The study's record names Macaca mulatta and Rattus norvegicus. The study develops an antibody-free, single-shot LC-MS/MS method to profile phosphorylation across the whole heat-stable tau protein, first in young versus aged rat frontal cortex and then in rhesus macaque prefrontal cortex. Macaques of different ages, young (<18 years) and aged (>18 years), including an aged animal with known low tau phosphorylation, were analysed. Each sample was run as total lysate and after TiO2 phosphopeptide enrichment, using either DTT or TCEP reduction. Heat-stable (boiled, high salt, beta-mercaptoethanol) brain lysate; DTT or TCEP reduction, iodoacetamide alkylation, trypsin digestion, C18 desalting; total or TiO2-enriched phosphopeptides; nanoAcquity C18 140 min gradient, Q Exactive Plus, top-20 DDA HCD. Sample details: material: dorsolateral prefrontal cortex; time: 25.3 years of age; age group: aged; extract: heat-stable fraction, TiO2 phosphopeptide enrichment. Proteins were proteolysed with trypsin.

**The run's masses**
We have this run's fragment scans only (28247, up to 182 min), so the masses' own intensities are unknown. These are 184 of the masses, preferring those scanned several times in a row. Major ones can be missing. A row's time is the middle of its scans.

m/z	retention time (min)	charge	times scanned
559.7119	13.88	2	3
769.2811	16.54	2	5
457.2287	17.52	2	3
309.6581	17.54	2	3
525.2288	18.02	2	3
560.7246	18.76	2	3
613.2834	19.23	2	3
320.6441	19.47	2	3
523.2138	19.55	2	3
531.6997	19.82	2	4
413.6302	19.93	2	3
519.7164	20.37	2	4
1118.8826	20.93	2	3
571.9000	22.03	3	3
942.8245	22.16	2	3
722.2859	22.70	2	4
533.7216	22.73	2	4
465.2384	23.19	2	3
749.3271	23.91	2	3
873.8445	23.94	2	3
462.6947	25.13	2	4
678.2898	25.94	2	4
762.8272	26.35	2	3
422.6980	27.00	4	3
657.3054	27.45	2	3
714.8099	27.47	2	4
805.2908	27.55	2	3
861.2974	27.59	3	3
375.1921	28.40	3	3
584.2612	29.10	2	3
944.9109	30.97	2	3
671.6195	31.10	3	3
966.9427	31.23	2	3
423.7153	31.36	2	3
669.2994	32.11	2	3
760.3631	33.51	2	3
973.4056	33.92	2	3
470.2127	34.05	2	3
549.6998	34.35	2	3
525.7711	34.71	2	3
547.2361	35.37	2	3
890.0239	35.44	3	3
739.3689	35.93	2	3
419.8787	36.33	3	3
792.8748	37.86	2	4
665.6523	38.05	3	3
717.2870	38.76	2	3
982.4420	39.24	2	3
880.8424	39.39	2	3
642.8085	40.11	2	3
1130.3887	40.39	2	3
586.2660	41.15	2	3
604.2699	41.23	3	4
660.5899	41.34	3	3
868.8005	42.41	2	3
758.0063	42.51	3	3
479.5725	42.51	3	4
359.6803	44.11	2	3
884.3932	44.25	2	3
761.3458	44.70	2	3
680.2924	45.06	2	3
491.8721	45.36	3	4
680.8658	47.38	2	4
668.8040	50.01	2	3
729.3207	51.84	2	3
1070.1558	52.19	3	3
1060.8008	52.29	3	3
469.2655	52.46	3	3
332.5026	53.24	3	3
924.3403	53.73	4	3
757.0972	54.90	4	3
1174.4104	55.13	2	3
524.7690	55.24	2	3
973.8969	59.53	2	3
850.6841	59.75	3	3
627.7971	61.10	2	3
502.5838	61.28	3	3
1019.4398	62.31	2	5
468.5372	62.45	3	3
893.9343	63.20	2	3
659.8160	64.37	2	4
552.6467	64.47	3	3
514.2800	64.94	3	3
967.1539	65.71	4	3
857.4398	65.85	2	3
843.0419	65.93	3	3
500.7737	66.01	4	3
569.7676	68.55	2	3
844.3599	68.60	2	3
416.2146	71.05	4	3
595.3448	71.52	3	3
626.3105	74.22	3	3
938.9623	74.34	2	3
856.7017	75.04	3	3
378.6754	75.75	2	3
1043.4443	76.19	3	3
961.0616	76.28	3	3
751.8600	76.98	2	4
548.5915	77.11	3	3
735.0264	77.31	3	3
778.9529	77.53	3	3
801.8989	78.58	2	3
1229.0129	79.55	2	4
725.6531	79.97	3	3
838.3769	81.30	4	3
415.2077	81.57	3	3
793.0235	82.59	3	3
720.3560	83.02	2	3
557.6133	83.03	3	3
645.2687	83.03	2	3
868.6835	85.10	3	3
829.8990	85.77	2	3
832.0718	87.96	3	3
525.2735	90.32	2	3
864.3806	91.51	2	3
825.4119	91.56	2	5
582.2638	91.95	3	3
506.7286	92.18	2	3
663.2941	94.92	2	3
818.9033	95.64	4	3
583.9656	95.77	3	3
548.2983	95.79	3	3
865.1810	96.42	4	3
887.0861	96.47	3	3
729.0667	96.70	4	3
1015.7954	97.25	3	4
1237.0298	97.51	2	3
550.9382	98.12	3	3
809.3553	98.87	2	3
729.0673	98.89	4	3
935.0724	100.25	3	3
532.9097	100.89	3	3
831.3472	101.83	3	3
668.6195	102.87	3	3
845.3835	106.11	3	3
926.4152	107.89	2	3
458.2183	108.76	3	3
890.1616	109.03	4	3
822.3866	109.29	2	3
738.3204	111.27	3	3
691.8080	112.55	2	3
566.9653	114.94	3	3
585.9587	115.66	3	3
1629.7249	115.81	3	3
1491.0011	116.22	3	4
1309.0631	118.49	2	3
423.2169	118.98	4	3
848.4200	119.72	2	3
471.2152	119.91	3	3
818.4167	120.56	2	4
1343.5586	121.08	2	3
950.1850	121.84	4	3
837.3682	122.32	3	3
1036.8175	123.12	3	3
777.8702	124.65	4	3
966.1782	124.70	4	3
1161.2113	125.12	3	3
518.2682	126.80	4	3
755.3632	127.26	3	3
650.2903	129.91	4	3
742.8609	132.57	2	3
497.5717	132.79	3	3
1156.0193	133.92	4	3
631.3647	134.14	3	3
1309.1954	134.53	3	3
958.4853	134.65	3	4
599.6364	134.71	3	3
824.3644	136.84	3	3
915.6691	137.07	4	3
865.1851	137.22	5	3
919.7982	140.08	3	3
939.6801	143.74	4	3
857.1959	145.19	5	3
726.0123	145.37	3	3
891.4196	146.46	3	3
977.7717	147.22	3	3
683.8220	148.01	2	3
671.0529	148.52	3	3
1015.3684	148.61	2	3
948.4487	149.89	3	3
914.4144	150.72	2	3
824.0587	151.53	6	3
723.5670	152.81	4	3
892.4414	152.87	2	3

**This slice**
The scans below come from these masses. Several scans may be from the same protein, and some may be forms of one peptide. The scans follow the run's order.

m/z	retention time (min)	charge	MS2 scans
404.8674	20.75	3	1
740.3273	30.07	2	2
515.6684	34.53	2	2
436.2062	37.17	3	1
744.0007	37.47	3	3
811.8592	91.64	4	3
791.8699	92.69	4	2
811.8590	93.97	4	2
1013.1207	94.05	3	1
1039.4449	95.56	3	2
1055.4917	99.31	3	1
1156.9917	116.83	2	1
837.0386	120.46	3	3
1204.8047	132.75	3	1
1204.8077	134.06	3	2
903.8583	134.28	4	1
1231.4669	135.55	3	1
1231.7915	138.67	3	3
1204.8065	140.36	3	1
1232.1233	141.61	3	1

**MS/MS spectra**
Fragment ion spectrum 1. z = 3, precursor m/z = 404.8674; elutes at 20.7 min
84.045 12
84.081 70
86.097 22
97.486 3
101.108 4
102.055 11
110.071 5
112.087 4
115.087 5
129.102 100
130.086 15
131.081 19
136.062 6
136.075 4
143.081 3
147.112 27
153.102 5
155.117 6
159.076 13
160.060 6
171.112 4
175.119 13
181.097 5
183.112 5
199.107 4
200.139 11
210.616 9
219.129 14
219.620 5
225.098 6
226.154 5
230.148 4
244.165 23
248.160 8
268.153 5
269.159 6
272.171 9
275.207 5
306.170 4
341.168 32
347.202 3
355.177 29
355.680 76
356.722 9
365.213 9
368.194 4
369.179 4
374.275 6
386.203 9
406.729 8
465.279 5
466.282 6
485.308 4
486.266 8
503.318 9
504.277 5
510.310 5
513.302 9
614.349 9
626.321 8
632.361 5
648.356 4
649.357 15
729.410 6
Putative peptide: KSST[+79.9663]PEEVKK (moderate); KSS[+79.9663]TPEEVKK (very weak); KS[+79.9663]STPEEVKK (very weak)
Too few site-determining ions to place the modification firmly.
From: Cofilin 1 (CFL1, A0A1D5RAM4)
Ions assigned (top candidate):
147.112  y_1+
275.207  y_2+
374.275  y_3+
503.318  y_4+
632.361  y_5+
729.410  y_6+
365.213  y_6++
129.102  y_1-H2O+
130.086  y_1-NH3+
485.308  y_4-H2O+
614.349  y_5-H2O+
406.729  y_7-H3PO4++
199.107  b_2-NH3+
143.081  b_3-H2O++
386.203  b_4-H3PO4+
101.108  a_1+
84.045  immonium E-H2O
84.081  immonium K-NH3
102.055  immonium E

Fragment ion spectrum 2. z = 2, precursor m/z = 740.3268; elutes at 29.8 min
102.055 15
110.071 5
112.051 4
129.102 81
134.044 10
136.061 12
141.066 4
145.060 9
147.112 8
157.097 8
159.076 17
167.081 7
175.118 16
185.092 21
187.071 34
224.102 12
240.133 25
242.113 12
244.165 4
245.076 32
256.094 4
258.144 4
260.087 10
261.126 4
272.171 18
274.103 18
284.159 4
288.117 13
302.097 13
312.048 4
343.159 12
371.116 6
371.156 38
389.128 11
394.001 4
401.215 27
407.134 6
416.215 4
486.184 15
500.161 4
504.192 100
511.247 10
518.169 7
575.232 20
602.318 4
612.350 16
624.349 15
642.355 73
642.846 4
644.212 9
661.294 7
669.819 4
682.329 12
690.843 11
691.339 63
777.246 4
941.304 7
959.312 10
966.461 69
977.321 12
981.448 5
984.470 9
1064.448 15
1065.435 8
Putative peptide: TGEKPNGS[+79.9663]VEPER (strong)
From: Secretogranin-2 (SCG2, F6ZTY9)
Ions assigned:
175.118  y_1+
401.215  y_3+
1064.448  y_9+
661.294  y_11++
159.076  b_2+
288.117  b_3+
416.215  b_4+
966.461  y_9-H3PO4+
141.066  b_2-H2O+
981.448  b_10-H3PO4+
691.339  precursor-H3PO4++
102.055  immonium E

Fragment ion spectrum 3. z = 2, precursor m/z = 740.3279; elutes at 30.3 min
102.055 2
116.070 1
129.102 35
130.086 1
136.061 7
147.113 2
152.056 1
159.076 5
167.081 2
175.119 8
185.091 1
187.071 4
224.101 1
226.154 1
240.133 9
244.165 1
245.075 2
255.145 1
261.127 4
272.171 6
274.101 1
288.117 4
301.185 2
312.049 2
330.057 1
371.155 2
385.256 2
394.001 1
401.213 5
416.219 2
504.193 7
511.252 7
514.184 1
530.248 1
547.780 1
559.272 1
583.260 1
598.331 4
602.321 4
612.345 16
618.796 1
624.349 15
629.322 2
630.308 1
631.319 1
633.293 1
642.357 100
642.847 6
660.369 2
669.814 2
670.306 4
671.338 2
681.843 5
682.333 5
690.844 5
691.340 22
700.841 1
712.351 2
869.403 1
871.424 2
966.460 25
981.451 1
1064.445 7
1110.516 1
The same precursor as scan 2. Shared peaks include scan 2's b_2+, b_3+, b_4+, y_1+, y_3+ and y_9+.
Putative peptide: TGEKPNGS[+79.9663]VEPER (strong); TGEKPNGS[+79.9663]VEEPR (very weak)
The order of two neighbouring residues is in doubt.
From: Secretogranin-2 (SCG2, F6ZTY9)
Ions assigned (top candidate):
175.119  y_1+
401.213  y_3+
530.248  y_4+
629.322  y_5+
1064.445  y_9+
159.076  b_2+
288.117  b_3+
416.219  b_4+
869.403  y_8-H3PO4+
966.460  y_9-H3PO4+
547.780  y_10-H3PO4++
981.451  b_10-H3PO4+
691.340  precursor-H3PO4++
102.055  immonium E

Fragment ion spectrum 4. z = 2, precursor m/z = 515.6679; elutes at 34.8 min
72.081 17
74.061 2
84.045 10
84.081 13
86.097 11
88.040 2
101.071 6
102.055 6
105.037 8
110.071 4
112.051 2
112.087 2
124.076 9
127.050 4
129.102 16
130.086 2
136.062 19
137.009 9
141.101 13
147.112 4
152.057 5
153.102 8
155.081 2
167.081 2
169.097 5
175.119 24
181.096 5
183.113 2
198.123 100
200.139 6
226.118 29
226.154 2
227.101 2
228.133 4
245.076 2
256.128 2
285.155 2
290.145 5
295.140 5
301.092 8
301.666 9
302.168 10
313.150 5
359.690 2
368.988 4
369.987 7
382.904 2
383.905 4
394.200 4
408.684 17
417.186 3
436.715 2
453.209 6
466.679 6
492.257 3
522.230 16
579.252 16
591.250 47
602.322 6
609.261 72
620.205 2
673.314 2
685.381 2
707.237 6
Putative peptide: GS[+79.9663]VSS[+79.9663]YDR (very strong)
From: Protein kinase C and casein kinase substrate in neurons protein 1 (PACSIN1, G7MRS0)
Ions assigned:
175.119  y_1+
290.145  y_2+
453.209  y_3+
620.205  y_4+
707.237  y_5+
522.230  y_4-H3PO4+
609.261  y_5-H3PO4+
127.050  b_2-H3PO4+
226.118  b_3-H3PO4+
313.150  b_4-H3PO4+
466.679  precursor-H3PO4++
72.081  immonium V
88.040  immonium D
112.087  immonium R-NH3

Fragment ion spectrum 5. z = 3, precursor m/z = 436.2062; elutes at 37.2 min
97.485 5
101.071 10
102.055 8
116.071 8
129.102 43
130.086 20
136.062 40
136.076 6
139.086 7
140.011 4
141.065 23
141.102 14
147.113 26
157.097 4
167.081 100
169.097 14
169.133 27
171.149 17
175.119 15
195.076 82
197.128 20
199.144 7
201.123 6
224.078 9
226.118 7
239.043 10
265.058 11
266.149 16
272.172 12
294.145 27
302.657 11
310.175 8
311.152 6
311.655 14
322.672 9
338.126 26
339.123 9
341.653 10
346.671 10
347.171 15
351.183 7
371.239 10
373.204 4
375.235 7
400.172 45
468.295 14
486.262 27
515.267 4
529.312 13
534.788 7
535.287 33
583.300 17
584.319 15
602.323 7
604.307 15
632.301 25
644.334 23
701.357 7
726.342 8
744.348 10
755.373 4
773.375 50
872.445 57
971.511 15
Putative peptide: AS[+79.9663]PVVEDRPEK (very strong)
From: LRR binding FLII interacting protein 1 (LRRFIP1, F7FEW0)
Ions assigned:
147.113  y_1+
373.204  y_3+
529.312  y_4+
644.334  y_5+
322.672  y_5++
773.375  y_6+
872.445  y_7+
971.511  y_8+
486.262  y_8++
534.788  y_9++
239.043  b_2+
129.102  y_1-H2O+
130.086  y_1-NH3+
755.373  y_6-H2O+
141.065  b_2-H3PO4+
102.055  immonium E

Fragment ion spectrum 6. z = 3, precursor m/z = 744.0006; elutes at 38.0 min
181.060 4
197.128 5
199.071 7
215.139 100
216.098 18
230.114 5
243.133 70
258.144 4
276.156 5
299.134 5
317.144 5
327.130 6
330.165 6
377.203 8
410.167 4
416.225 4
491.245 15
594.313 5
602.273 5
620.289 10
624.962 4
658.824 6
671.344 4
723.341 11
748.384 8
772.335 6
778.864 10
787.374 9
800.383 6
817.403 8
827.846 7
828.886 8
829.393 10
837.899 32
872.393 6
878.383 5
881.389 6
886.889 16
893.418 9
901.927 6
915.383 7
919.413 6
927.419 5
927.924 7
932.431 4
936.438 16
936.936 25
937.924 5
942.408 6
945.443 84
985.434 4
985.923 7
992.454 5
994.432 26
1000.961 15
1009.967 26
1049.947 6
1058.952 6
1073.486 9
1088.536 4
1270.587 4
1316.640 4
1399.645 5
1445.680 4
Putative peptide: IESQTQEEVRDS[+79.9663]KENTEK (very strong)
From: Secretogranin-2 (SCG2, F6ZTY9)
Ions assigned:
276.156  y_2+
377.203  y_3+
491.245  y_4+
620.289  y_5+
748.384  y_6+
915.383  y_7+
772.335  y_12++
886.889  y_14++
994.432  y_16++
1058.952  y_17++
243.133  b_2+
330.165  b_3+
258.144  y_2-H2O+
602.273  y_5-H2O+
817.403  y_7-H3PO4+
932.431  y_8-H3PO4+
1088.536  y_9-H3PO4+
1316.640  y_11-H3PO4+
658.824  y_11-H3PO4++
1445.680  y_12-H3PO4+
723.341  y_12-H3PO4++
787.374  y_13-H3PO4++
827.846  y_13-NH3++
837.899  y_14-H3PO4++
878.383  y_14-NH3++
901.927  y_15-H3PO4++
942.408  y_15-NH3++
945.443  y_16-H3PO4++
985.434  y_16-H2O++
985.923  y_16-NH3++
1009.967  y_17-H3PO4++
1049.947  y_17-H2O++
215.139  a_2+
216.098  int SQ
230.114  int QT
299.134  int SQT-H2O
317.144  int SQT

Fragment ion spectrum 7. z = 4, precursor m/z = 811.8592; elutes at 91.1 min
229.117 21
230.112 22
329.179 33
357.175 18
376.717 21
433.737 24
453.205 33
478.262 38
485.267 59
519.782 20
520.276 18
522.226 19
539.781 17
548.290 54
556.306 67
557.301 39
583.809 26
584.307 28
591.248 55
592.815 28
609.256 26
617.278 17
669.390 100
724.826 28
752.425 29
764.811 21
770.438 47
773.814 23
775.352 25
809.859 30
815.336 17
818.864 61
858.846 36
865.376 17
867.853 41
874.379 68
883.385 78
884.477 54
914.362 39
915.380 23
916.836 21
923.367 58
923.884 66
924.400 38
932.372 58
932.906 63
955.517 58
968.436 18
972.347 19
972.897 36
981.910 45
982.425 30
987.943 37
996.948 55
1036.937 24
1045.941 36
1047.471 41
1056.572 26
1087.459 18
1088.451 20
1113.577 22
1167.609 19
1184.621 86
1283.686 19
Putative peptide: KAEGVALTNATGAVESTSQAGDRGS[+79.9663]VSS[+79.9663]YDR (weak); KAEGVALTNATGAVESTS[+79.9663]QAGDRGSVSS[+79.9663]YDR (very weak); KAEGVALTNATGAVESTSQAGDRGS[+79.9663]VS[+79.9663]SYDR (very weak)
Too few site-determining ions to place the modification firmly.
From: Protein kinase C and casein kinase substrate in neurons protein 1 (PACSIN1, G7MRS0)
Ions assigned (top candidate):
453.205  y_3+
916.836  y_16++
329.179  b_3+
485.267  b_5+
556.306  b_6+
669.390  b_7+
770.438  b_8+
884.477  b_9+
955.517  b_10+
478.262  b_10++
1056.572  b_11+
1113.577  b_12+
557.301  b_12++
1184.621  b_13+
592.815  b_13++
1283.686  b_14+
522.226  y_4-H3PO4+
609.256  y_5-H3PO4+
1088.451  y_9-H3PO4+
773.814  y_14-H3PO4++
867.853  y_16-H3PO4++
932.372  y_17-H3PO4++
972.347  y_17-H2O++
981.910  y_18-H3PO4++
1045.941  y_20-H3PO4++
752.425  b_8-H2O+
376.717  b_8-H2O++
433.737  b_9-H2O++
519.782  b_11-H2O++
520.276  b_11-NH3++
548.290  b_12-H2O++
1167.609  b_13-NH3+
583.809  b_13-H2O++
584.307  b_13-NH3++
229.117  int VE
230.112  int ATG
357.175  int AEGV

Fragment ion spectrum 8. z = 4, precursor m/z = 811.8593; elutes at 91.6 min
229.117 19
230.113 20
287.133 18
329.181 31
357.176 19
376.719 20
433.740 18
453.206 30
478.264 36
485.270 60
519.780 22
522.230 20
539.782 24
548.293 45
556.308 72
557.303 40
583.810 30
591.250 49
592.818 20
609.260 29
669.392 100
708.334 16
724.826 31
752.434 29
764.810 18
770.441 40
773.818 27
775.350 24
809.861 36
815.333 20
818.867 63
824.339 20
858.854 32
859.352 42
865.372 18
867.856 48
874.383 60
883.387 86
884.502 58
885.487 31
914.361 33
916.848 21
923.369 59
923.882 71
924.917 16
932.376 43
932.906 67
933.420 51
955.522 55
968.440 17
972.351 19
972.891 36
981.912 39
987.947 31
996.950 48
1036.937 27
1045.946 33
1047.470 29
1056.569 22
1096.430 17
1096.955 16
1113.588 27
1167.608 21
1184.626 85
Putative peptide: KAEGVALTNATGAVESTSQAGDRGS[+79.9663]VSS[+79.9663]YDR (weak); KAEGVALTNATGAVESTS[+79.9663]QAGDRGSVSS[+79.9663]YDR (weak); KAEGVALTNATGAVESTSQAGDRGS[+79.9663]VS[+79.9663]SYDR (very weak); KAEGVALTNATGAVESTS[+79.9663]QAGDRGSVS[+79.9663]SYDR (very weak)
Too few site-determining ions to place the modification firmly.
From: Protein kinase C and casein kinase substrate in neurons protein 1 (PACSIN1, G7MRS0)
Ions assigned (top candidate):
453.206  y_3+
916.848  y_16++
859.352  y_24+++
329.181  b_3+
485.270  b_5+
556.308  b_6+
669.392  b_7+
770.441  b_8+
955.522  b_10+
478.264  b_10++
1056.569  b_11+
1113.588  b_12+
557.303  b_12++
1184.626  b_13+
592.818  b_13++
522.230  y_4-H3PO4+
609.260  y_5-H3PO4+
708.334  y_6-H3PO4+
773.818  y_14-H3PO4++
824.339  y_15-H3PO4++
867.856  y_16-H3PO4++
932.376  y_17-H3PO4++
972.351  y_17-H2O++
981.912  y_18-H3PO4++
1045.946  y_20-H3PO4++
752.434  b_8-H2O+
376.719  b_8-H2O++
433.740  b_9-H2O++
519.780  b_11-H2O++
548.293  b_12-H2O++
1167.608  b_13-NH3+
583.810  b_13-H2O++
229.117  int VE
230.113  int ATG
287.133  int TNA
357.176  int AEGV

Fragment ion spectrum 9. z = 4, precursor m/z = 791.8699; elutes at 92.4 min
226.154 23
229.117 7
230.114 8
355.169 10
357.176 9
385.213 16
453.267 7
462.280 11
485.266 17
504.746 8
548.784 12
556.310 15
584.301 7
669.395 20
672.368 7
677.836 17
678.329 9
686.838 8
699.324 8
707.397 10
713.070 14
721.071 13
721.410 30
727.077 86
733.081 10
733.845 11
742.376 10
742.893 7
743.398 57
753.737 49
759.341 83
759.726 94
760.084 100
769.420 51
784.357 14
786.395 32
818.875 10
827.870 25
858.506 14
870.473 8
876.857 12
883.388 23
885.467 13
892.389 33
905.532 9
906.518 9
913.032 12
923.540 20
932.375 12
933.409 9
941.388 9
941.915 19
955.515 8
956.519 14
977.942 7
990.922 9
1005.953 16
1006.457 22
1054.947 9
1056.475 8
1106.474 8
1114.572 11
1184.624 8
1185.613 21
Putative peptide: KAEGVALTNATGAVESTSQAGDRGSVS[+79.9663]SYDR (weak); KAEGVALTNATGAVESTSQAGDRGSVSS[+79.9663]YDR (very weak); KAEGVALTNATGAVESTSQAGDRGS[+79.9663]VSSYDR (very weak); KAEGVALTNATGAVESTS[+79.9663]QAGDRGSVSSYDR (very weak)
Too few site-determining ions to place the modification firmly.
From: Protein kinase C and casein kinase substrate in neurons protein 1 (PACSIN1, G7MRS0)
Ions assigned (top candidate):
1106.474  y_9+
876.857  y_16++
941.388  y_17++
990.922  y_18++
1054.947  y_20++
485.266  b_5+
556.310  b_6+
669.395  b_7+
955.515  b_10+
1184.624  b_13+
504.746  y_9-H3PO4++
733.845  y_14-H3PO4++
784.357  y_15-H3PO4++
827.870  y_16-H3PO4++
892.389  y_17-H3PO4++
932.375  y_17-H2O++
941.915  y_18-H3PO4++
1005.953  y_20-H3PO4++
1056.475  y_21-H3PO4++
548.784  b_12-NH3++
584.301  b_13-NH3++
230.114  int ATG
357.176  int AEGV
1006.457  y_20-H3PO4++ 13C

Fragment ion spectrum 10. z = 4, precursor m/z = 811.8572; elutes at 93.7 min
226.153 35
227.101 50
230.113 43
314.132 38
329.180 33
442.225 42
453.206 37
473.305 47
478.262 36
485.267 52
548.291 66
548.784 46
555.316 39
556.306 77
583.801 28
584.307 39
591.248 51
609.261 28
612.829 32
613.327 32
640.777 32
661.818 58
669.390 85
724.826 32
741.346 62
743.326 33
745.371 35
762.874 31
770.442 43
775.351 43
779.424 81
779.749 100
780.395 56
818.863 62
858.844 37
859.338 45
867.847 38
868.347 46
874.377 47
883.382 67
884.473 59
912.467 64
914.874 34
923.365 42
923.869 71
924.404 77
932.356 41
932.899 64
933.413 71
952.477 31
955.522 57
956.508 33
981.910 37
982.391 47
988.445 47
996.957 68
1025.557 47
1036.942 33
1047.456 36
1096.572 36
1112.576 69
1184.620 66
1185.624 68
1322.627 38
Putative peptide: KAEGVALTNATGAVESTSQAGDRGS[+79.9663]VS[+79.9663]SYDR (very weak); KAEGVALTNATGAVESTSQAGDRGS[+79.9663]VSS[+79.9663]YDR (very weak); KAEGVALTNATGAVES[+79.9663]TSQAGDRGSVS[+79.9663]SYDR (very weak); KAEGVALTNATGAVESTS[+79.9663]QAGDRGSVS[+79.9663]SYDR (very weak)
Too few site-determining ions to place the modification firmly.
From: Protein kinase C and casein kinase substrate in neurons protein 1 (PACSIN1, G7MRS0), if the peptide is right
Ions assigned (top candidate):
453.206  y_3+
859.338  y_24+++
329.180  b_3+
485.267  b_5+
556.306  b_6+
669.390  b_7+
770.442  b_8+
884.473  b_9+
955.522  b_10+
478.262  b_10++
1184.620  b_13+
609.261  y_5-H3PO4+
932.356  y_8-H3PO4+
867.847  y_16-H3PO4++
981.910  y_18-H3PO4++
548.291  b_12-H2O++
548.784  b_12-NH3++
584.307  b_13-NH3++
230.113  int ATG
868.347  y_16-H3PO4++ 13C
1185.624  b_13+ 13C

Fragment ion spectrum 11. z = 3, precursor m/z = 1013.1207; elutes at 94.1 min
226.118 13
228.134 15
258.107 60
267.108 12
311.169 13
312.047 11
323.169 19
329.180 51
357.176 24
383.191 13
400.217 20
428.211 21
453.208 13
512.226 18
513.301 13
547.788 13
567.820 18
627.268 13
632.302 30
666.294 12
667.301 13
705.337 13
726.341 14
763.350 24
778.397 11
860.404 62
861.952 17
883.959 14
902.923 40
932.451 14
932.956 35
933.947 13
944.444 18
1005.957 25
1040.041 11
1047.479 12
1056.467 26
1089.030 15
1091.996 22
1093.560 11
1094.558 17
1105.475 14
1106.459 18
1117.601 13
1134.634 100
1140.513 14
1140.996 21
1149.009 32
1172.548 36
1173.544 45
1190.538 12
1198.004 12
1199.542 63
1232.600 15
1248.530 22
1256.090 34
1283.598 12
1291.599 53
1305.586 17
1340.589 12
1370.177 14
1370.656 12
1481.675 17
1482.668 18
Putative peptide: AEGVALTNATGAVESTSQAGDRGS[+79.9663]VSSYDR at M+1 (weak); AEGVALTNATGAVESTS[+79.9663]QAGDRGSVSSYDR at M+1 (very weak); AEGVALTNATGAVES[+79.9663]TSQAGDRGSVSSYDR at M+1 (very weak); AEGVALTNATGAVEST[+79.9663]SQAGDRGSVSSYDR at M+1 (very weak)
Too few site-determining ions to place the modification firmly.
From: Protein kinase C and casein kinase substrate in neurons protein 1 (PACSIN1, G7MRS0)
Ions assigned (top candidate):
453.208  y_3+
627.268  y_5+
726.341  y_6+
1106.459  y_9+
1105.475  y_21++
1140.996  y_22++
1198.004  y_23++
1248.530  y_24++
1340.589  y_26++
258.107  b_3+
357.176  b_4+
428.211  b_5+
1005.957  y_20-H3PO4++
1056.467  y_21-H3PO4++
1091.996  y_22-H3PO4++
1149.009  y_23-H3PO4++
1199.542  y_24-H3PO4++
1256.090  y_25-H3PO4++
1291.599  y_26-H3PO4++
329.180  a_4+
400.217  a_5+
228.134  int GVA

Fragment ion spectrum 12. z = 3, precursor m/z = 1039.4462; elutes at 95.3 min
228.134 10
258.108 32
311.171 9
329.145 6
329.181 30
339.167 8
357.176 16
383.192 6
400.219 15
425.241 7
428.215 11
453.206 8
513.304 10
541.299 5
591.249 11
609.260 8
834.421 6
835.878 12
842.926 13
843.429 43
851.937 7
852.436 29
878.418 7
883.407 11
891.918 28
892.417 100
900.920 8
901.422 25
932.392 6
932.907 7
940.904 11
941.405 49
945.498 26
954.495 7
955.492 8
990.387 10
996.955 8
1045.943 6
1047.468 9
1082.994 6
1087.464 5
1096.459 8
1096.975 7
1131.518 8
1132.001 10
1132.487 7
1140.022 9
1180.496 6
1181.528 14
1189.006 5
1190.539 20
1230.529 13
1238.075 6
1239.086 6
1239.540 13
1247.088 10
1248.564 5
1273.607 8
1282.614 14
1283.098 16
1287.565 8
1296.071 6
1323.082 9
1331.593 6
Putative peptide: AEGVALTNATGAVESTSQAGDRGS[+79.9663]VSS[+79.9663]YDR (very weak); AEGVALTNATGAVESTSQAGDRGS[+79.9663]VS[+79.9663]SYDR (very weak); AEGVALTNATGAVESTS[+79.9663]QAGDRGSVSS[+79.9663]YDR (very weak); AEGVALTNATGAVESTS[+79.9663]QAGDRGSVS[+79.9663]SYDR (very weak)
Too few site-determining ions to place the modification firmly.
From: Protein kinase C and casein kinase substrate in neurons protein 1 (PACSIN1, G7MRS0), if the peptide is right
Ions assigned (top candidate):
453.206  y_3+
258.108  b_3+
357.176  b_4+
428.215  b_5+
541.299  b_6+
609.260  y_5-H3PO4+
932.392  y_17-H3PO4++
1045.943  y_20-H3PO4++
1096.459  y_21-H3PO4++
1132.001  y_22-H3PO4++
1189.006  y_23-H3PO4++
1239.540  y_24-H3PO4++
1296.071  y_25-H3PO4++
1331.593  y_26-H3PO4++
339.167  b_4-H2O+
329.181  a_4+
400.219  a_5+
513.304  a_6+

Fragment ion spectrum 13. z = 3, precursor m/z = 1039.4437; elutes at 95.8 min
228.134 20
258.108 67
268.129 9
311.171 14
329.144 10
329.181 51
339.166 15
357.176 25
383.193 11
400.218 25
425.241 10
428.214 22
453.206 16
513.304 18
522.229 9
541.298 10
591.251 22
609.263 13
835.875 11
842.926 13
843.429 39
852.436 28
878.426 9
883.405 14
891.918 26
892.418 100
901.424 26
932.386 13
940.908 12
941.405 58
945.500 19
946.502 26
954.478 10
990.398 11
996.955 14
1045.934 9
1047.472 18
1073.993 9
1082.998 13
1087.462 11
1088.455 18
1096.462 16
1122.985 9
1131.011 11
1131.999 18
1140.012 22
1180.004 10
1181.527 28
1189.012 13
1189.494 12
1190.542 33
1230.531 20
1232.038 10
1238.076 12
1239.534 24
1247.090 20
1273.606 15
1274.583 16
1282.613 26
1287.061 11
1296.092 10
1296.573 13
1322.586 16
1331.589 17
Putative peptide: AEGVALTNATGAVESTSQAGDRGS[+79.9663]VSS[+79.9663]YDR (weak); AEGVALTNATGAVESTS[+79.9663]QAGDRGSVSS[+79.9663]YDR (very weak); AEGVALTNATGAVES[+79.9663]TSQAGDRGSVSS[+79.9663]YDR (very weak)
Too few site-determining ions to place the modification firmly.
From: Protein kinase C and casein kinase substrate in neurons protein 1 (PACSIN1, G7MRS0), if the peptide is right
Ions assigned (top candidate):
453.206  y_3+
258.108  b_3+
357.176  b_4+
428.214  b_5+
541.298  b_6+
522.229  y_4-H3PO4+
609.263  y_5-H3PO4+
1088.455  y_9-H3PO4+
932.386  y_17-H3PO4++
1045.934  y_20-H3PO4++
1096.462  y_21-H3PO4++
1189.012  y_23-H3PO4++
1239.534  y_24-H3PO4++
1331.589  y_26-H3PO4++
339.166  b_4-H2O+
329.181  a_4+
400.218  a_5+
513.304  a_6+
228.134  int GVA

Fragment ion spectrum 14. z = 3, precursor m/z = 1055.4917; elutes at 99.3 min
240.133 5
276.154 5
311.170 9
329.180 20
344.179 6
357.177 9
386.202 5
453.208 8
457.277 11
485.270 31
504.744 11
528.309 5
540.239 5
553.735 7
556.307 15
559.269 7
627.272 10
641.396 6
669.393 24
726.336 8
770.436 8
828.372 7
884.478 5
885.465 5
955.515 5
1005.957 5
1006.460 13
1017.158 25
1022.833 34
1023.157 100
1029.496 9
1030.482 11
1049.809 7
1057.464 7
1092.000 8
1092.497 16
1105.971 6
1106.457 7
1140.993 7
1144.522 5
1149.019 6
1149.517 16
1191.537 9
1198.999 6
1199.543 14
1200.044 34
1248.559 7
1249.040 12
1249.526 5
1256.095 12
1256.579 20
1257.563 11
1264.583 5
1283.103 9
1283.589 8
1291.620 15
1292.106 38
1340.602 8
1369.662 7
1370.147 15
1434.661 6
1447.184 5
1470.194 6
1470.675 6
Putative peptide: KAEGVALTNATGAVESTSQAGDRGS[+79.9663]VSSYDR (strong)
From: Protein kinase C and casein kinase substrate in neurons protein 1 (PACSIN1, G7MRS0)
Ions assigned:
453.208  y_3+
540.239  y_4+
627.272  y_5+
726.336  y_6+
1106.457  y_9+
553.735  y_9++
1140.993  y_22++
1340.602  y_26++
329.180  b_3+
386.202  b_4+
485.270  b_5+
556.307  b_6+
669.393  b_7+
770.436  b_8+
884.478  b_9+
955.515  b_10+
504.744  y_9-H3PO4++
1005.957  y_20-H3PO4++
1092.000  y_22-H3PO4++
1149.019  y_23-H3PO4++
1199.543  y_24-H3PO4++
1256.095  y_25-H3PO4++
1291.620  y_26-H3PO4++
1369.662  y_28-H3PO4++
311.170  b_3-H2O+
457.277  a_5+
528.309  a_6+
641.396  a_7+
1022.833  precursor-H3PO4+++
1049.809  precursor-NH3+++
357.177  int AEGV
1092.497  y_22-H3PO4++ 13C
1200.044  y_24-H3PO4++ 13C

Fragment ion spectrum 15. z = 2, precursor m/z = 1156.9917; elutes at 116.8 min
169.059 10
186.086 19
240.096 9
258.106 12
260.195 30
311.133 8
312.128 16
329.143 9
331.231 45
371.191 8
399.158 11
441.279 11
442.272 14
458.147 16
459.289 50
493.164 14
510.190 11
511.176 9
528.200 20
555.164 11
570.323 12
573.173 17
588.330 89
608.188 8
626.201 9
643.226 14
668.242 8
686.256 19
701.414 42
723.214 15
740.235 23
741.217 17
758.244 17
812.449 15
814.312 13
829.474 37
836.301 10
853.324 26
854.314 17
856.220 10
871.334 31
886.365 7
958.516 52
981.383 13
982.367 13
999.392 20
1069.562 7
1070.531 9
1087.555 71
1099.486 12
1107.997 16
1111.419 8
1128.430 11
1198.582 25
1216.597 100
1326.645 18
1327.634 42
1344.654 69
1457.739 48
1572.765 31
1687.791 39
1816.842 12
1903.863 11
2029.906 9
Putative peptide: GQGS[+79.9663]SEDDLQEEEQIEQAIK (strong); GQGSS[+79.9663]EDDLQEEEQIEQAIK (very weak)
Too few site-determining ions to place the modification firmly.
From: Secretogranin-2 (SCG2, F6ZTY9)
Ions assigned (top candidate):
260.195  y_2+
331.231  y_3+
459.289  y_4+
588.330  y_5+
701.414  y_6+
829.474  y_7+
958.516  y_8+
1087.555  y_9+
1216.597  y_10+
1344.654  y_11+
1457.739  y_12+
1572.765  y_13+
1687.791  y_14+
1816.842  y_15+
1903.863  y_16+
186.086  b_2+
441.279  y_4-H2O+
570.323  y_5-H2O+
812.449  y_7-NH3+
1070.531  y_9-NH3+
1198.582  y_10-H2O+
1326.645  y_11-H2O+
1327.634  y_11-NH3+
2029.906  y_18-H3PO4+
169.059  b_2-NH3+
312.128  b_4-H3PO4+
399.158  b_5-H3PO4+
528.200  b_6-H3PO4+
643.226  b_7-H3PO4+
871.334  b_9-H3PO4+
999.392  b_10-H3PO4+
1128.430  b_11-H3PO4+
1107.997  precursor-H3PO4++
240.096  int QE-H2O
258.106  int QE
311.133  int EQA-H2O
329.143  int EQA
371.191  int LQE

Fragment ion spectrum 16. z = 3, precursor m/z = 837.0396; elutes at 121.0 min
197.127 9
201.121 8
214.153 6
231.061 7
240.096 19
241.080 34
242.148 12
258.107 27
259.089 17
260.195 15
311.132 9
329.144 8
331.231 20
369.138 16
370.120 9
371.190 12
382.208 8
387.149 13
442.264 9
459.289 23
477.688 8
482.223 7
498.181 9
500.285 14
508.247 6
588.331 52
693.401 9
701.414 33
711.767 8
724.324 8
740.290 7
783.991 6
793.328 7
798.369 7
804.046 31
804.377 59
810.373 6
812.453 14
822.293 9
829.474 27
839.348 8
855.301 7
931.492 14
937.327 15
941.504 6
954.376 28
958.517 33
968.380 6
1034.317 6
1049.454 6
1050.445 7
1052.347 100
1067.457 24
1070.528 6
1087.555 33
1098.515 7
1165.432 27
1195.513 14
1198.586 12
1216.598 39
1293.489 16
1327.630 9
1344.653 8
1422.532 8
Relative to scan 15, the neutral mass is about 196.13 Da heavier. Recurring here: that scan's y_4+, y_5+, y_6+, y_7+, y_8+, y_9+, y_10+ and y_11+. Shifted by that mass: that scan's b_2+ to 382.208 (b_4+ here).
Putative peptide: VPGQGS[+79.9663]SEDDLQEEEQIEQAIK (weak); VPGQGSS[+79.9663]EDDLQEEEQIEQAIK (very weak)
Too few site-determining ions to place the modification firmly.
From: Secretogranin-2 (SCG2, F6ZTY9)
Ions assigned (top candidate):
260.195  y_2+
331.231  y_3+
459.289  y_4+
588.331  y_5+
701.414  y_6+
829.474  y_7+
958.517  y_8+
1087.555  y_9+
1216.598  y_10+
1344.653  y_11+
197.127  b_2+
382.208  b_4+
822.293  b_8+
937.327  b_9+
1052.347  b_10+
1165.432  b_11+
1293.489  b_12+
1422.532  b_13+
442.264  y_4-NH3+
812.453  y_7-NH3+
1070.528  y_9-NH3+
1198.586  y_10-H2O+
1327.630  y_11-NH3+
508.247  b_6-H3PO4+
724.324  b_8-H3PO4+
839.348  b_9-H3PO4+
954.376  b_10-H3PO4+
1067.457  b_11-H3PO4+
1195.513  b_12-H3PO4+
804.377  precursor-H3PO4+++
214.153  int LQ-CO
231.061  int DD
240.096  int QE-H2O
241.080  int EE-H2O
242.148  int LQ
258.107  int QE
259.089  int EE
311.132  int EQA-H2O
329.144  int EQA
369.138  int QEE-H2O
371.190  int LQE
387.149  int QEE

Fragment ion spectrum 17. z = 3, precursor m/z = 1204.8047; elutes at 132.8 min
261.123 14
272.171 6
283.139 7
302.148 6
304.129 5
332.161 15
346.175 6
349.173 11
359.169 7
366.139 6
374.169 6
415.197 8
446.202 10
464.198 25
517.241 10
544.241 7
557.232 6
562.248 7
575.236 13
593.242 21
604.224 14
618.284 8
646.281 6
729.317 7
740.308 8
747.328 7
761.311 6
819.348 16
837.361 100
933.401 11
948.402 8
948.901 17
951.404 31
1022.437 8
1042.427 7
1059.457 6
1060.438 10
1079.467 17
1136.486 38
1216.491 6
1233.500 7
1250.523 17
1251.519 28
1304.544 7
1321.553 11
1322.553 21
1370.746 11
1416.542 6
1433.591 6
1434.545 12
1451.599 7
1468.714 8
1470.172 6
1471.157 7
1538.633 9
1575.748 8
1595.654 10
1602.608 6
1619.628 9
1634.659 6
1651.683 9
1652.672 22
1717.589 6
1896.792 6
Putative peptide: GQPYATEWSDDES[+79.9663]GNPFGGSEANGGANPFEDDSK (weak); GQPYATEWS[+79.9663]DDESGNPFGGSEANGGANPFEDDSK (weak)
Too few site-determining ions to place the modification firmly.
From: Protein kinase C and casein kinase substrate in neurons protein 1 (PACSIN1, G7MRS0)
Ions assigned (top candidate):
349.173  y_3+
464.198  y_4+
593.242  y_5+
740.308  y_6+
837.361  y_7+
951.404  y_8+
1022.437  y_9+
1079.467  y_10+
1136.486  y_11+
1250.523  y_12+
1321.553  y_13+
1651.683  y_17+
948.402  y_19++
283.139  b_3+
446.202  b_4+
517.241  b_5+
618.284  b_6+
747.328  b_7+
933.401  b_8+
1717.589  b_15+
575.236  y_5-H2O+
819.348  y_7-H2O+
1233.500  y_12-NH3+
1304.544  y_13-NH3+
1433.591  y_14-NH3+
1634.659  y_17-NH3+
729.317  b_7-H2O+
1619.628  b_15-H3PO4+
261.123  int PY
302.148  int PFG
332.161  int PYA
359.169  int NPF
374.169  int PFE
562.248  int PYATE
604.224  int PFEDD
948.901  y_19++ 13C

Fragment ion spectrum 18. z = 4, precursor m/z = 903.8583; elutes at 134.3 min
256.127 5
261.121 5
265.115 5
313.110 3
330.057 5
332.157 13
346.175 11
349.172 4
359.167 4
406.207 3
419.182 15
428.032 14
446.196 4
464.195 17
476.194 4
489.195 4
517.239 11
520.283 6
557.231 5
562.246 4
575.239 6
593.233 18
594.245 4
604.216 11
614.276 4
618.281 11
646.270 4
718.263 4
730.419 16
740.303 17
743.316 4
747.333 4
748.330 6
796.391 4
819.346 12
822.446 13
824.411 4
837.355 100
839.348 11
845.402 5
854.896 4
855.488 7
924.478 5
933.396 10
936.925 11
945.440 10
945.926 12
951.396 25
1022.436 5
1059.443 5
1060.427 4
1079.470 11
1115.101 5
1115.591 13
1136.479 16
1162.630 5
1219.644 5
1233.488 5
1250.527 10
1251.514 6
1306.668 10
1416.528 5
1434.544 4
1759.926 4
Putative peptide: GQPYATEWSDDES[+79.9663]GNPFGGSEANGGANPFEDDSK (very weak); GQPYATEWS[+79.9663]DDESGNPFGGSEANGGANPFEDDSK (very weak); GQPYATEWSDDESGNPFGGS[+79.9663]EANGGANPFEDDSK (very weak)
Too few site-determining ions to place the modification firmly.
From: Protein kinase C and casein kinase substrate in neurons protein 1 (PACSIN1, G7MRS0)
Ions assigned (top candidate):
349.172  y_3+
464.195  y_4+
593.233  y_5+
740.303  y_6+
837.355  y_7+
419.182  y_7++
951.396  y_8+
476.194  y_8++
1022.436  y_9+
1079.470  y_10+
1136.479  y_11+
1250.527  y_12+
446.196  b_4+
517.239  b_5+
618.281  b_6+
747.333  b_7+
933.396  b_8+
575.239  y_5-H2O+
819.346  y_7-H2O+
1233.488  b_11-NH3+
261.121  int PY
332.157  int PYA
359.167  int NPF
489.195  int PFED
562.246  int PYATE
748.330  int PYATEW

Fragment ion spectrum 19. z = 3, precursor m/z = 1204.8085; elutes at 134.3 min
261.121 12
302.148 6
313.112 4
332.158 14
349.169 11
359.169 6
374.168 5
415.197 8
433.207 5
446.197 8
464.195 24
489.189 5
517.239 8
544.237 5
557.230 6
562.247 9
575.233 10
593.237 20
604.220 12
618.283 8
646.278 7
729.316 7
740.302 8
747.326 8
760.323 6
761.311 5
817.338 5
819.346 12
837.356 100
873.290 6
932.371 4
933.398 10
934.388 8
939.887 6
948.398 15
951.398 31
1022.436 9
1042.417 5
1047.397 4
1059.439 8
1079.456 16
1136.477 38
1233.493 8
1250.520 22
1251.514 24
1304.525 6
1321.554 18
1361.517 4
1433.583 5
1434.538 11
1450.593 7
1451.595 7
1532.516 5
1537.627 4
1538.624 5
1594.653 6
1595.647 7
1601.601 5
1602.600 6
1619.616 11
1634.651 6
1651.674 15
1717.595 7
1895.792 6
Putative peptide: GQPYATEWS[+79.9663]DDESGNPFGGSEANGGANPFEDDSK (moderate); GQPYATEWSDDES[+79.9663]GNPFGGSEANGGANPFEDDSK (very weak)
Too few site-determining ions to place the modification firmly.
From: Protein kinase C and casein kinase substrate in neurons protein 1 (PACSIN1, G7MRS0)
Ions assigned (top candidate):
349.169  y_3+
464.195  y_4+
593.237  y_5+
740.302  y_6+
837.356  y_7+
951.398  y_8+
1022.436  y_9+
1079.456  y_10+
1136.477  y_11+
1250.520  y_12+
1321.554  y_13+
1450.593  y_14+
1537.627  y_15+
1594.653  y_16+
1651.674  y_17+
1895.792  y_19+
948.398  y_19++
446.197  b_4+
517.239  b_5+
618.283  b_6+
747.326  b_7+
933.398  b_8+
1717.595  b_15+
819.346  y_7-H2O+
1233.493  y_12-NH3+
1304.525  y_13-NH3+
1433.583  y_14-NH3+
1634.651  y_17-NH3+
817.338  y_17-H2O++
939.887  y_19-NH3++
729.316  b_7-H2O+
1361.517  b_12-H3PO4+
1619.616  b_15-H3PO4+
261.121  int PY
302.148  int PFG
332.158  int PYA
359.169  int NPF
374.168  int PFE
433.207  int PYAT
562.247  int PYATE
604.220  int PFEDD
1251.514  y_12+ 13C
1451.595  y_14+ 13C
1538.624  y_15+ 13C
1595.647  y_16+ 13C

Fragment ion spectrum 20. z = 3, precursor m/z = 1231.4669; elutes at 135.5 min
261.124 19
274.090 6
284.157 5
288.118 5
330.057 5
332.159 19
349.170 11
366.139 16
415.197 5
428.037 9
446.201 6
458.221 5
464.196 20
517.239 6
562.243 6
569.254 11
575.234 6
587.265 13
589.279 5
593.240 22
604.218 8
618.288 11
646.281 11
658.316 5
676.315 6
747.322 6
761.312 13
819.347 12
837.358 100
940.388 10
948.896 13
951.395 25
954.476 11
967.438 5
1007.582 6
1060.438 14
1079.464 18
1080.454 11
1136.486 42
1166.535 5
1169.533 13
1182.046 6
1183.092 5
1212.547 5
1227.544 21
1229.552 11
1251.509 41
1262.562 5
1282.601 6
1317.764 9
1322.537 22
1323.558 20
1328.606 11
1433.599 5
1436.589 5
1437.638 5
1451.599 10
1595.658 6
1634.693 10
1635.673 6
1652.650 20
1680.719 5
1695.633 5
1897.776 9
Putative peptide: GQPYATEWS[+79.9663]DDESGNPFGGS[+79.9663]EANGGANPFEDDSK (weak); GQPYATEWS[+79.9663]DDES[+79.9663]GNPFGGSEANGGANPFEDDSK (very weak); GQPYATEWSDDES[+79.9663]GNPFGGS[+79.9663]EANGGANPFEDDSK (very weak)
Too few site-determining ions to place the modification firmly.
From: Protein kinase C and casein kinase substrate in neurons protein 1 (PACSIN1, G7MRS0)
Ions assigned (top candidate):
349.170  y_3+
464.196  y_4+
593.240  y_5+
837.358  y_7+
951.395  y_8+
1079.464  y_10+
1136.486  y_11+
446.201  b_4+
517.239  b_5+
618.288  b_6+
747.322  b_7+
575.234  y_5-H2O+
288.118  y_5-H2O++
819.347  y_7-H2O+
1433.599  y_14-NH3+
332.159  int PYA

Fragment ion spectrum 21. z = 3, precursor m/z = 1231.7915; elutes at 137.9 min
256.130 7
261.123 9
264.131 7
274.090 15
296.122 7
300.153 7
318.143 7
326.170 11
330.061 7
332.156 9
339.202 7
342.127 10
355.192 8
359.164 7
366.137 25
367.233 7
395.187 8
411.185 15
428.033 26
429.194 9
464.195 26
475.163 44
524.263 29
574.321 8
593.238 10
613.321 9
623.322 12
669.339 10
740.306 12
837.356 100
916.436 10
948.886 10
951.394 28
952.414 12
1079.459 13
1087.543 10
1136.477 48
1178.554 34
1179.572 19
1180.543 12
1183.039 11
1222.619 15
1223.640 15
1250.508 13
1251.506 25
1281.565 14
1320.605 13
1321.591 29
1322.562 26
Putative peptide: GQPYATEWSDDES[+79.9663]GNPFGGS[+79.9663]EAN[+0.9840]GGANPFEDDSK (weak); GQPYAT[+79.9663]EWSDDESGNPFGGS[+79.9663]EANGGANPFEDDSK at M+1 (very weak); GQPYATEWS[+79.9663]DDESGNPFGGS[+79.9663]EANGGANPFEDDSK at M+1 (very weak); GQPYAT[+79.9663]EWS[+79.9663]DDESGNPFGGSEANGGANPFEDDSK at M+1 (very weak)
From: Protein kinase C and casein kinase substrate in neurons protein 1 (PACSIN1, G7MRS0), if the peptide is right
Ions assigned (top candidate):
464.195  y_4+
593.238  y_5+
740.306  y_6+
837.356  y_7+
951.394  y_8+
1079.459  y_10+
1136.477  y_11+
1251.506  y_12+
332.156  int PYA

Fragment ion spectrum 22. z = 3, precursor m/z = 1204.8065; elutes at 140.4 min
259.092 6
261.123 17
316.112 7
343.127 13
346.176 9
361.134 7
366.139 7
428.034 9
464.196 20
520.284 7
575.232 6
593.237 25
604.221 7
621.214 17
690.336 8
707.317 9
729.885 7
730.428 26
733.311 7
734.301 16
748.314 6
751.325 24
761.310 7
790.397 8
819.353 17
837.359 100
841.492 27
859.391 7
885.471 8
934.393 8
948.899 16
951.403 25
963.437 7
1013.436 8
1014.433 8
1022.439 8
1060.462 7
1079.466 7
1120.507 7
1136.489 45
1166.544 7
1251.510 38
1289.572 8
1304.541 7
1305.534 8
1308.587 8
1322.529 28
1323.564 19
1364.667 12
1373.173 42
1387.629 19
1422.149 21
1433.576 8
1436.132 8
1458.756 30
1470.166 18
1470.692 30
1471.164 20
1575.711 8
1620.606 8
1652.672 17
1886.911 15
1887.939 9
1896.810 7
Putative peptide: GQPYATEWSDDESGNPFGGS[+79.9663]EANGGANPFEDDSK (very weak); GQPYAT[+79.9663]EWSDDESGNPFGGSEANGGANPFEDDSK (very weak); GQPYATEWS[+79.9663]DDESGNPFGGSEANGGANPFEDDSK (very weak)
Too few site-determining ions to place the modification firmly.
From: Protein kinase C and casein kinase substrate in neurons protein 1 (PACSIN1, G7MRS0), if the peptide is right
Ions assigned (top candidate):
464.196  y_4+
593.237  y_5+
837.359  y_7+
951.403  y_8+
1022.439  y_9+
1079.466  y_10+
1136.489  y_11+
575.232  y_5-H2O+
819.353  y_7-H2O+
1304.541  y_13-NH3+
1433.576  y_14-NH3+
1620.606  b_15-NH3+
604.221  int PFEDD
1305.534  y_13-NH3+ 13C

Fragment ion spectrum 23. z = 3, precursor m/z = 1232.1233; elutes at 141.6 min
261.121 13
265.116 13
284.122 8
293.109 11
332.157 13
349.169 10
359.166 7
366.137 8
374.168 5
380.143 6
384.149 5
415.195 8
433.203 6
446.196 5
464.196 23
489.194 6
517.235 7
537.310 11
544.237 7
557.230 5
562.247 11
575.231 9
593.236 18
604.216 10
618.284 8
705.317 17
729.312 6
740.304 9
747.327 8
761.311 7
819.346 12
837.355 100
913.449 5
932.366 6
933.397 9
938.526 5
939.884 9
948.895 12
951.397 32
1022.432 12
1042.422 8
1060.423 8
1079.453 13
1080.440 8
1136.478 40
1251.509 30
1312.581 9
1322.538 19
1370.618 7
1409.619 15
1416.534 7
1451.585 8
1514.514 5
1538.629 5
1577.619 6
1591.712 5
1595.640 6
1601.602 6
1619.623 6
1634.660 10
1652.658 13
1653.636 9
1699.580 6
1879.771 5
Putative peptide: GQPYATEWS[+79.9663]DDES[+79.9663]GNPFGGSEAN[+0.9840]GGANPFEDDSK at M+1 (strong)
From: Protein kinase C and casein kinase substrate in neurons protein 1 (PACSIN1, G7MRS0)
Ions assigned:
349.169  y_3+
464.196  y_4+
593.236  y_5+
740.304  y_6+
837.355  y_7+
951.397  y_8+
1022.432  y_9+
1079.453  y_10+
1136.478  y_11+
1251.509  y_12+
1322.538  y_13+
1451.585  y_14+
1538.629  y_15+
1595.640  y_16+
1652.658  y_17+
948.895  y_19++
446.196  b_4+
517.235  b_5+
618.284  b_6+
747.327  b_7+
933.397  b_8+
575.231  y_5-H2O+
819.346  y_7-H2O+
1577.619  y_16-H2O+
1634.660  y_17-H2O+
1879.771  y_19-NH3+
939.884  y_19-H2O++
729.312  b_7-H2O+
1699.580  b_15-H3PO4+
261.121  int PY
332.157  int PYA
359.166  int NPF
374.168  int PFE
433.203  int PYAT
489.194  int PFED
562.247  int PYATE

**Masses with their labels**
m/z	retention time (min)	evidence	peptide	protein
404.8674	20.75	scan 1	KSST[+79.9663]PEEVKK (site uncertain)	CFL1
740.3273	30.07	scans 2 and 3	TGEKPNGS[+79.9663]VEPER	SCG2
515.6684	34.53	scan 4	GS[+79.9663]VSS[+79.9663]YDR	PACSIN1
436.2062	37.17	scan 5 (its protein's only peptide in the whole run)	AS[+79.9663]PVVEDRPEK	LRRFIP1 (rests on one peptide)
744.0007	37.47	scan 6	IESQTQEEVRDS[+79.9663]KENTEK	SCG2
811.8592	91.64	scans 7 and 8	KAEGVALTNATGAVESTSQAGDRGS[+79.9663]VSS[+79.9663]YDR (site uncertain)	PACSIN1
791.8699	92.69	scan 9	KAEGVALTNATGAVESTSQAGDRGSVS[+79.9663]SYDR (site uncertain)	PACSIN1
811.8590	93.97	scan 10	KAEGVALTNATGAVESTSQAGDRGS[+79.9663]VS[+79.9663]SYDR (only a guess)	PACSIN1, if the peptide is right
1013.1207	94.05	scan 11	AEGVALTNATGAVESTSQAGDRGS[+79.9663]VSSYDR at M+1 (site uncertain)	PACSIN1
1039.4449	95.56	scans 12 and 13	AEGVALTNATGAVESTSQAGDRGS[+79.9663]VSS[+79.9663]YDR (uncertain)	PACSIN1, if the peptide is right
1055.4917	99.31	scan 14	KAEGVALTNATGAVESTSQAGDRGS[+79.9663]VSSYDR	PACSIN1
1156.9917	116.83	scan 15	GQGS[+79.9663]SEDDLQEEEQIEQAIK (site uncertain)	SCG2
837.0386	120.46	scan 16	VPGQGS[+79.9663]SEDDLQEEEQIEQAIK (site uncertain)	SCG2
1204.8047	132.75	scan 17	GQPYATEWSDDES[+79.9663]GNPFGGSEANGGANPFEDDSK (site uncertain)	PACSIN1
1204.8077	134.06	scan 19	GQPYATEWS[+79.9663]DDESGNPFGGSEANGGANPFEDDSK (site uncertain)	PACSIN1
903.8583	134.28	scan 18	GQPYATEWSDDES[+79.9663]GNPFGGSEANGGANPFEDDSK (site uncertain)	PACSIN1
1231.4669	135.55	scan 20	GQPYATEWS[+79.9663]DDESGNPFGGS[+79.9663]EANGGANPFEDDSK (site uncertain)	PACSIN1
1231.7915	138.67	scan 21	GQPYATEWSDDES[+79.9663]GNPFGGS[+79.9663]EAN[+0.9840]GGANPFEDDSK (uncertain)	PACSIN1, if the peptide is right
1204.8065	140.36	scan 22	GQPYATEWSDDESGNPFGGS[+79.9663]EANGGANPFEDDSK (only a guess)	PACSIN1, if the peptide is right
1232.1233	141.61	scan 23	GQPYATEWS[+79.9663]DDES[+79.9663]GNPFGGSEAN[+0.9840]GGANPFEDDSK at M+1	PACSIN1

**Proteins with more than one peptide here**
- Scans 2, 3, 6, 15 and 16: 4 peptides of Secretogranin-2 (SCG2, F6ZTY9). These scans cover residues 257-274, 371-383 and 527-548 of its 617 residues.
- Scans 4, 7, 8, 9, 11, 14, 17, 18, 19, 20 and 23: 4 peptides of Protein kinase C and casein kinase substrate in neurons protein 1 (PACSIN1, G7MRS0). These scans cover residues 322-386 of its 444 residues. Scans 10, 12, 13, 21 and 22 may belong here too.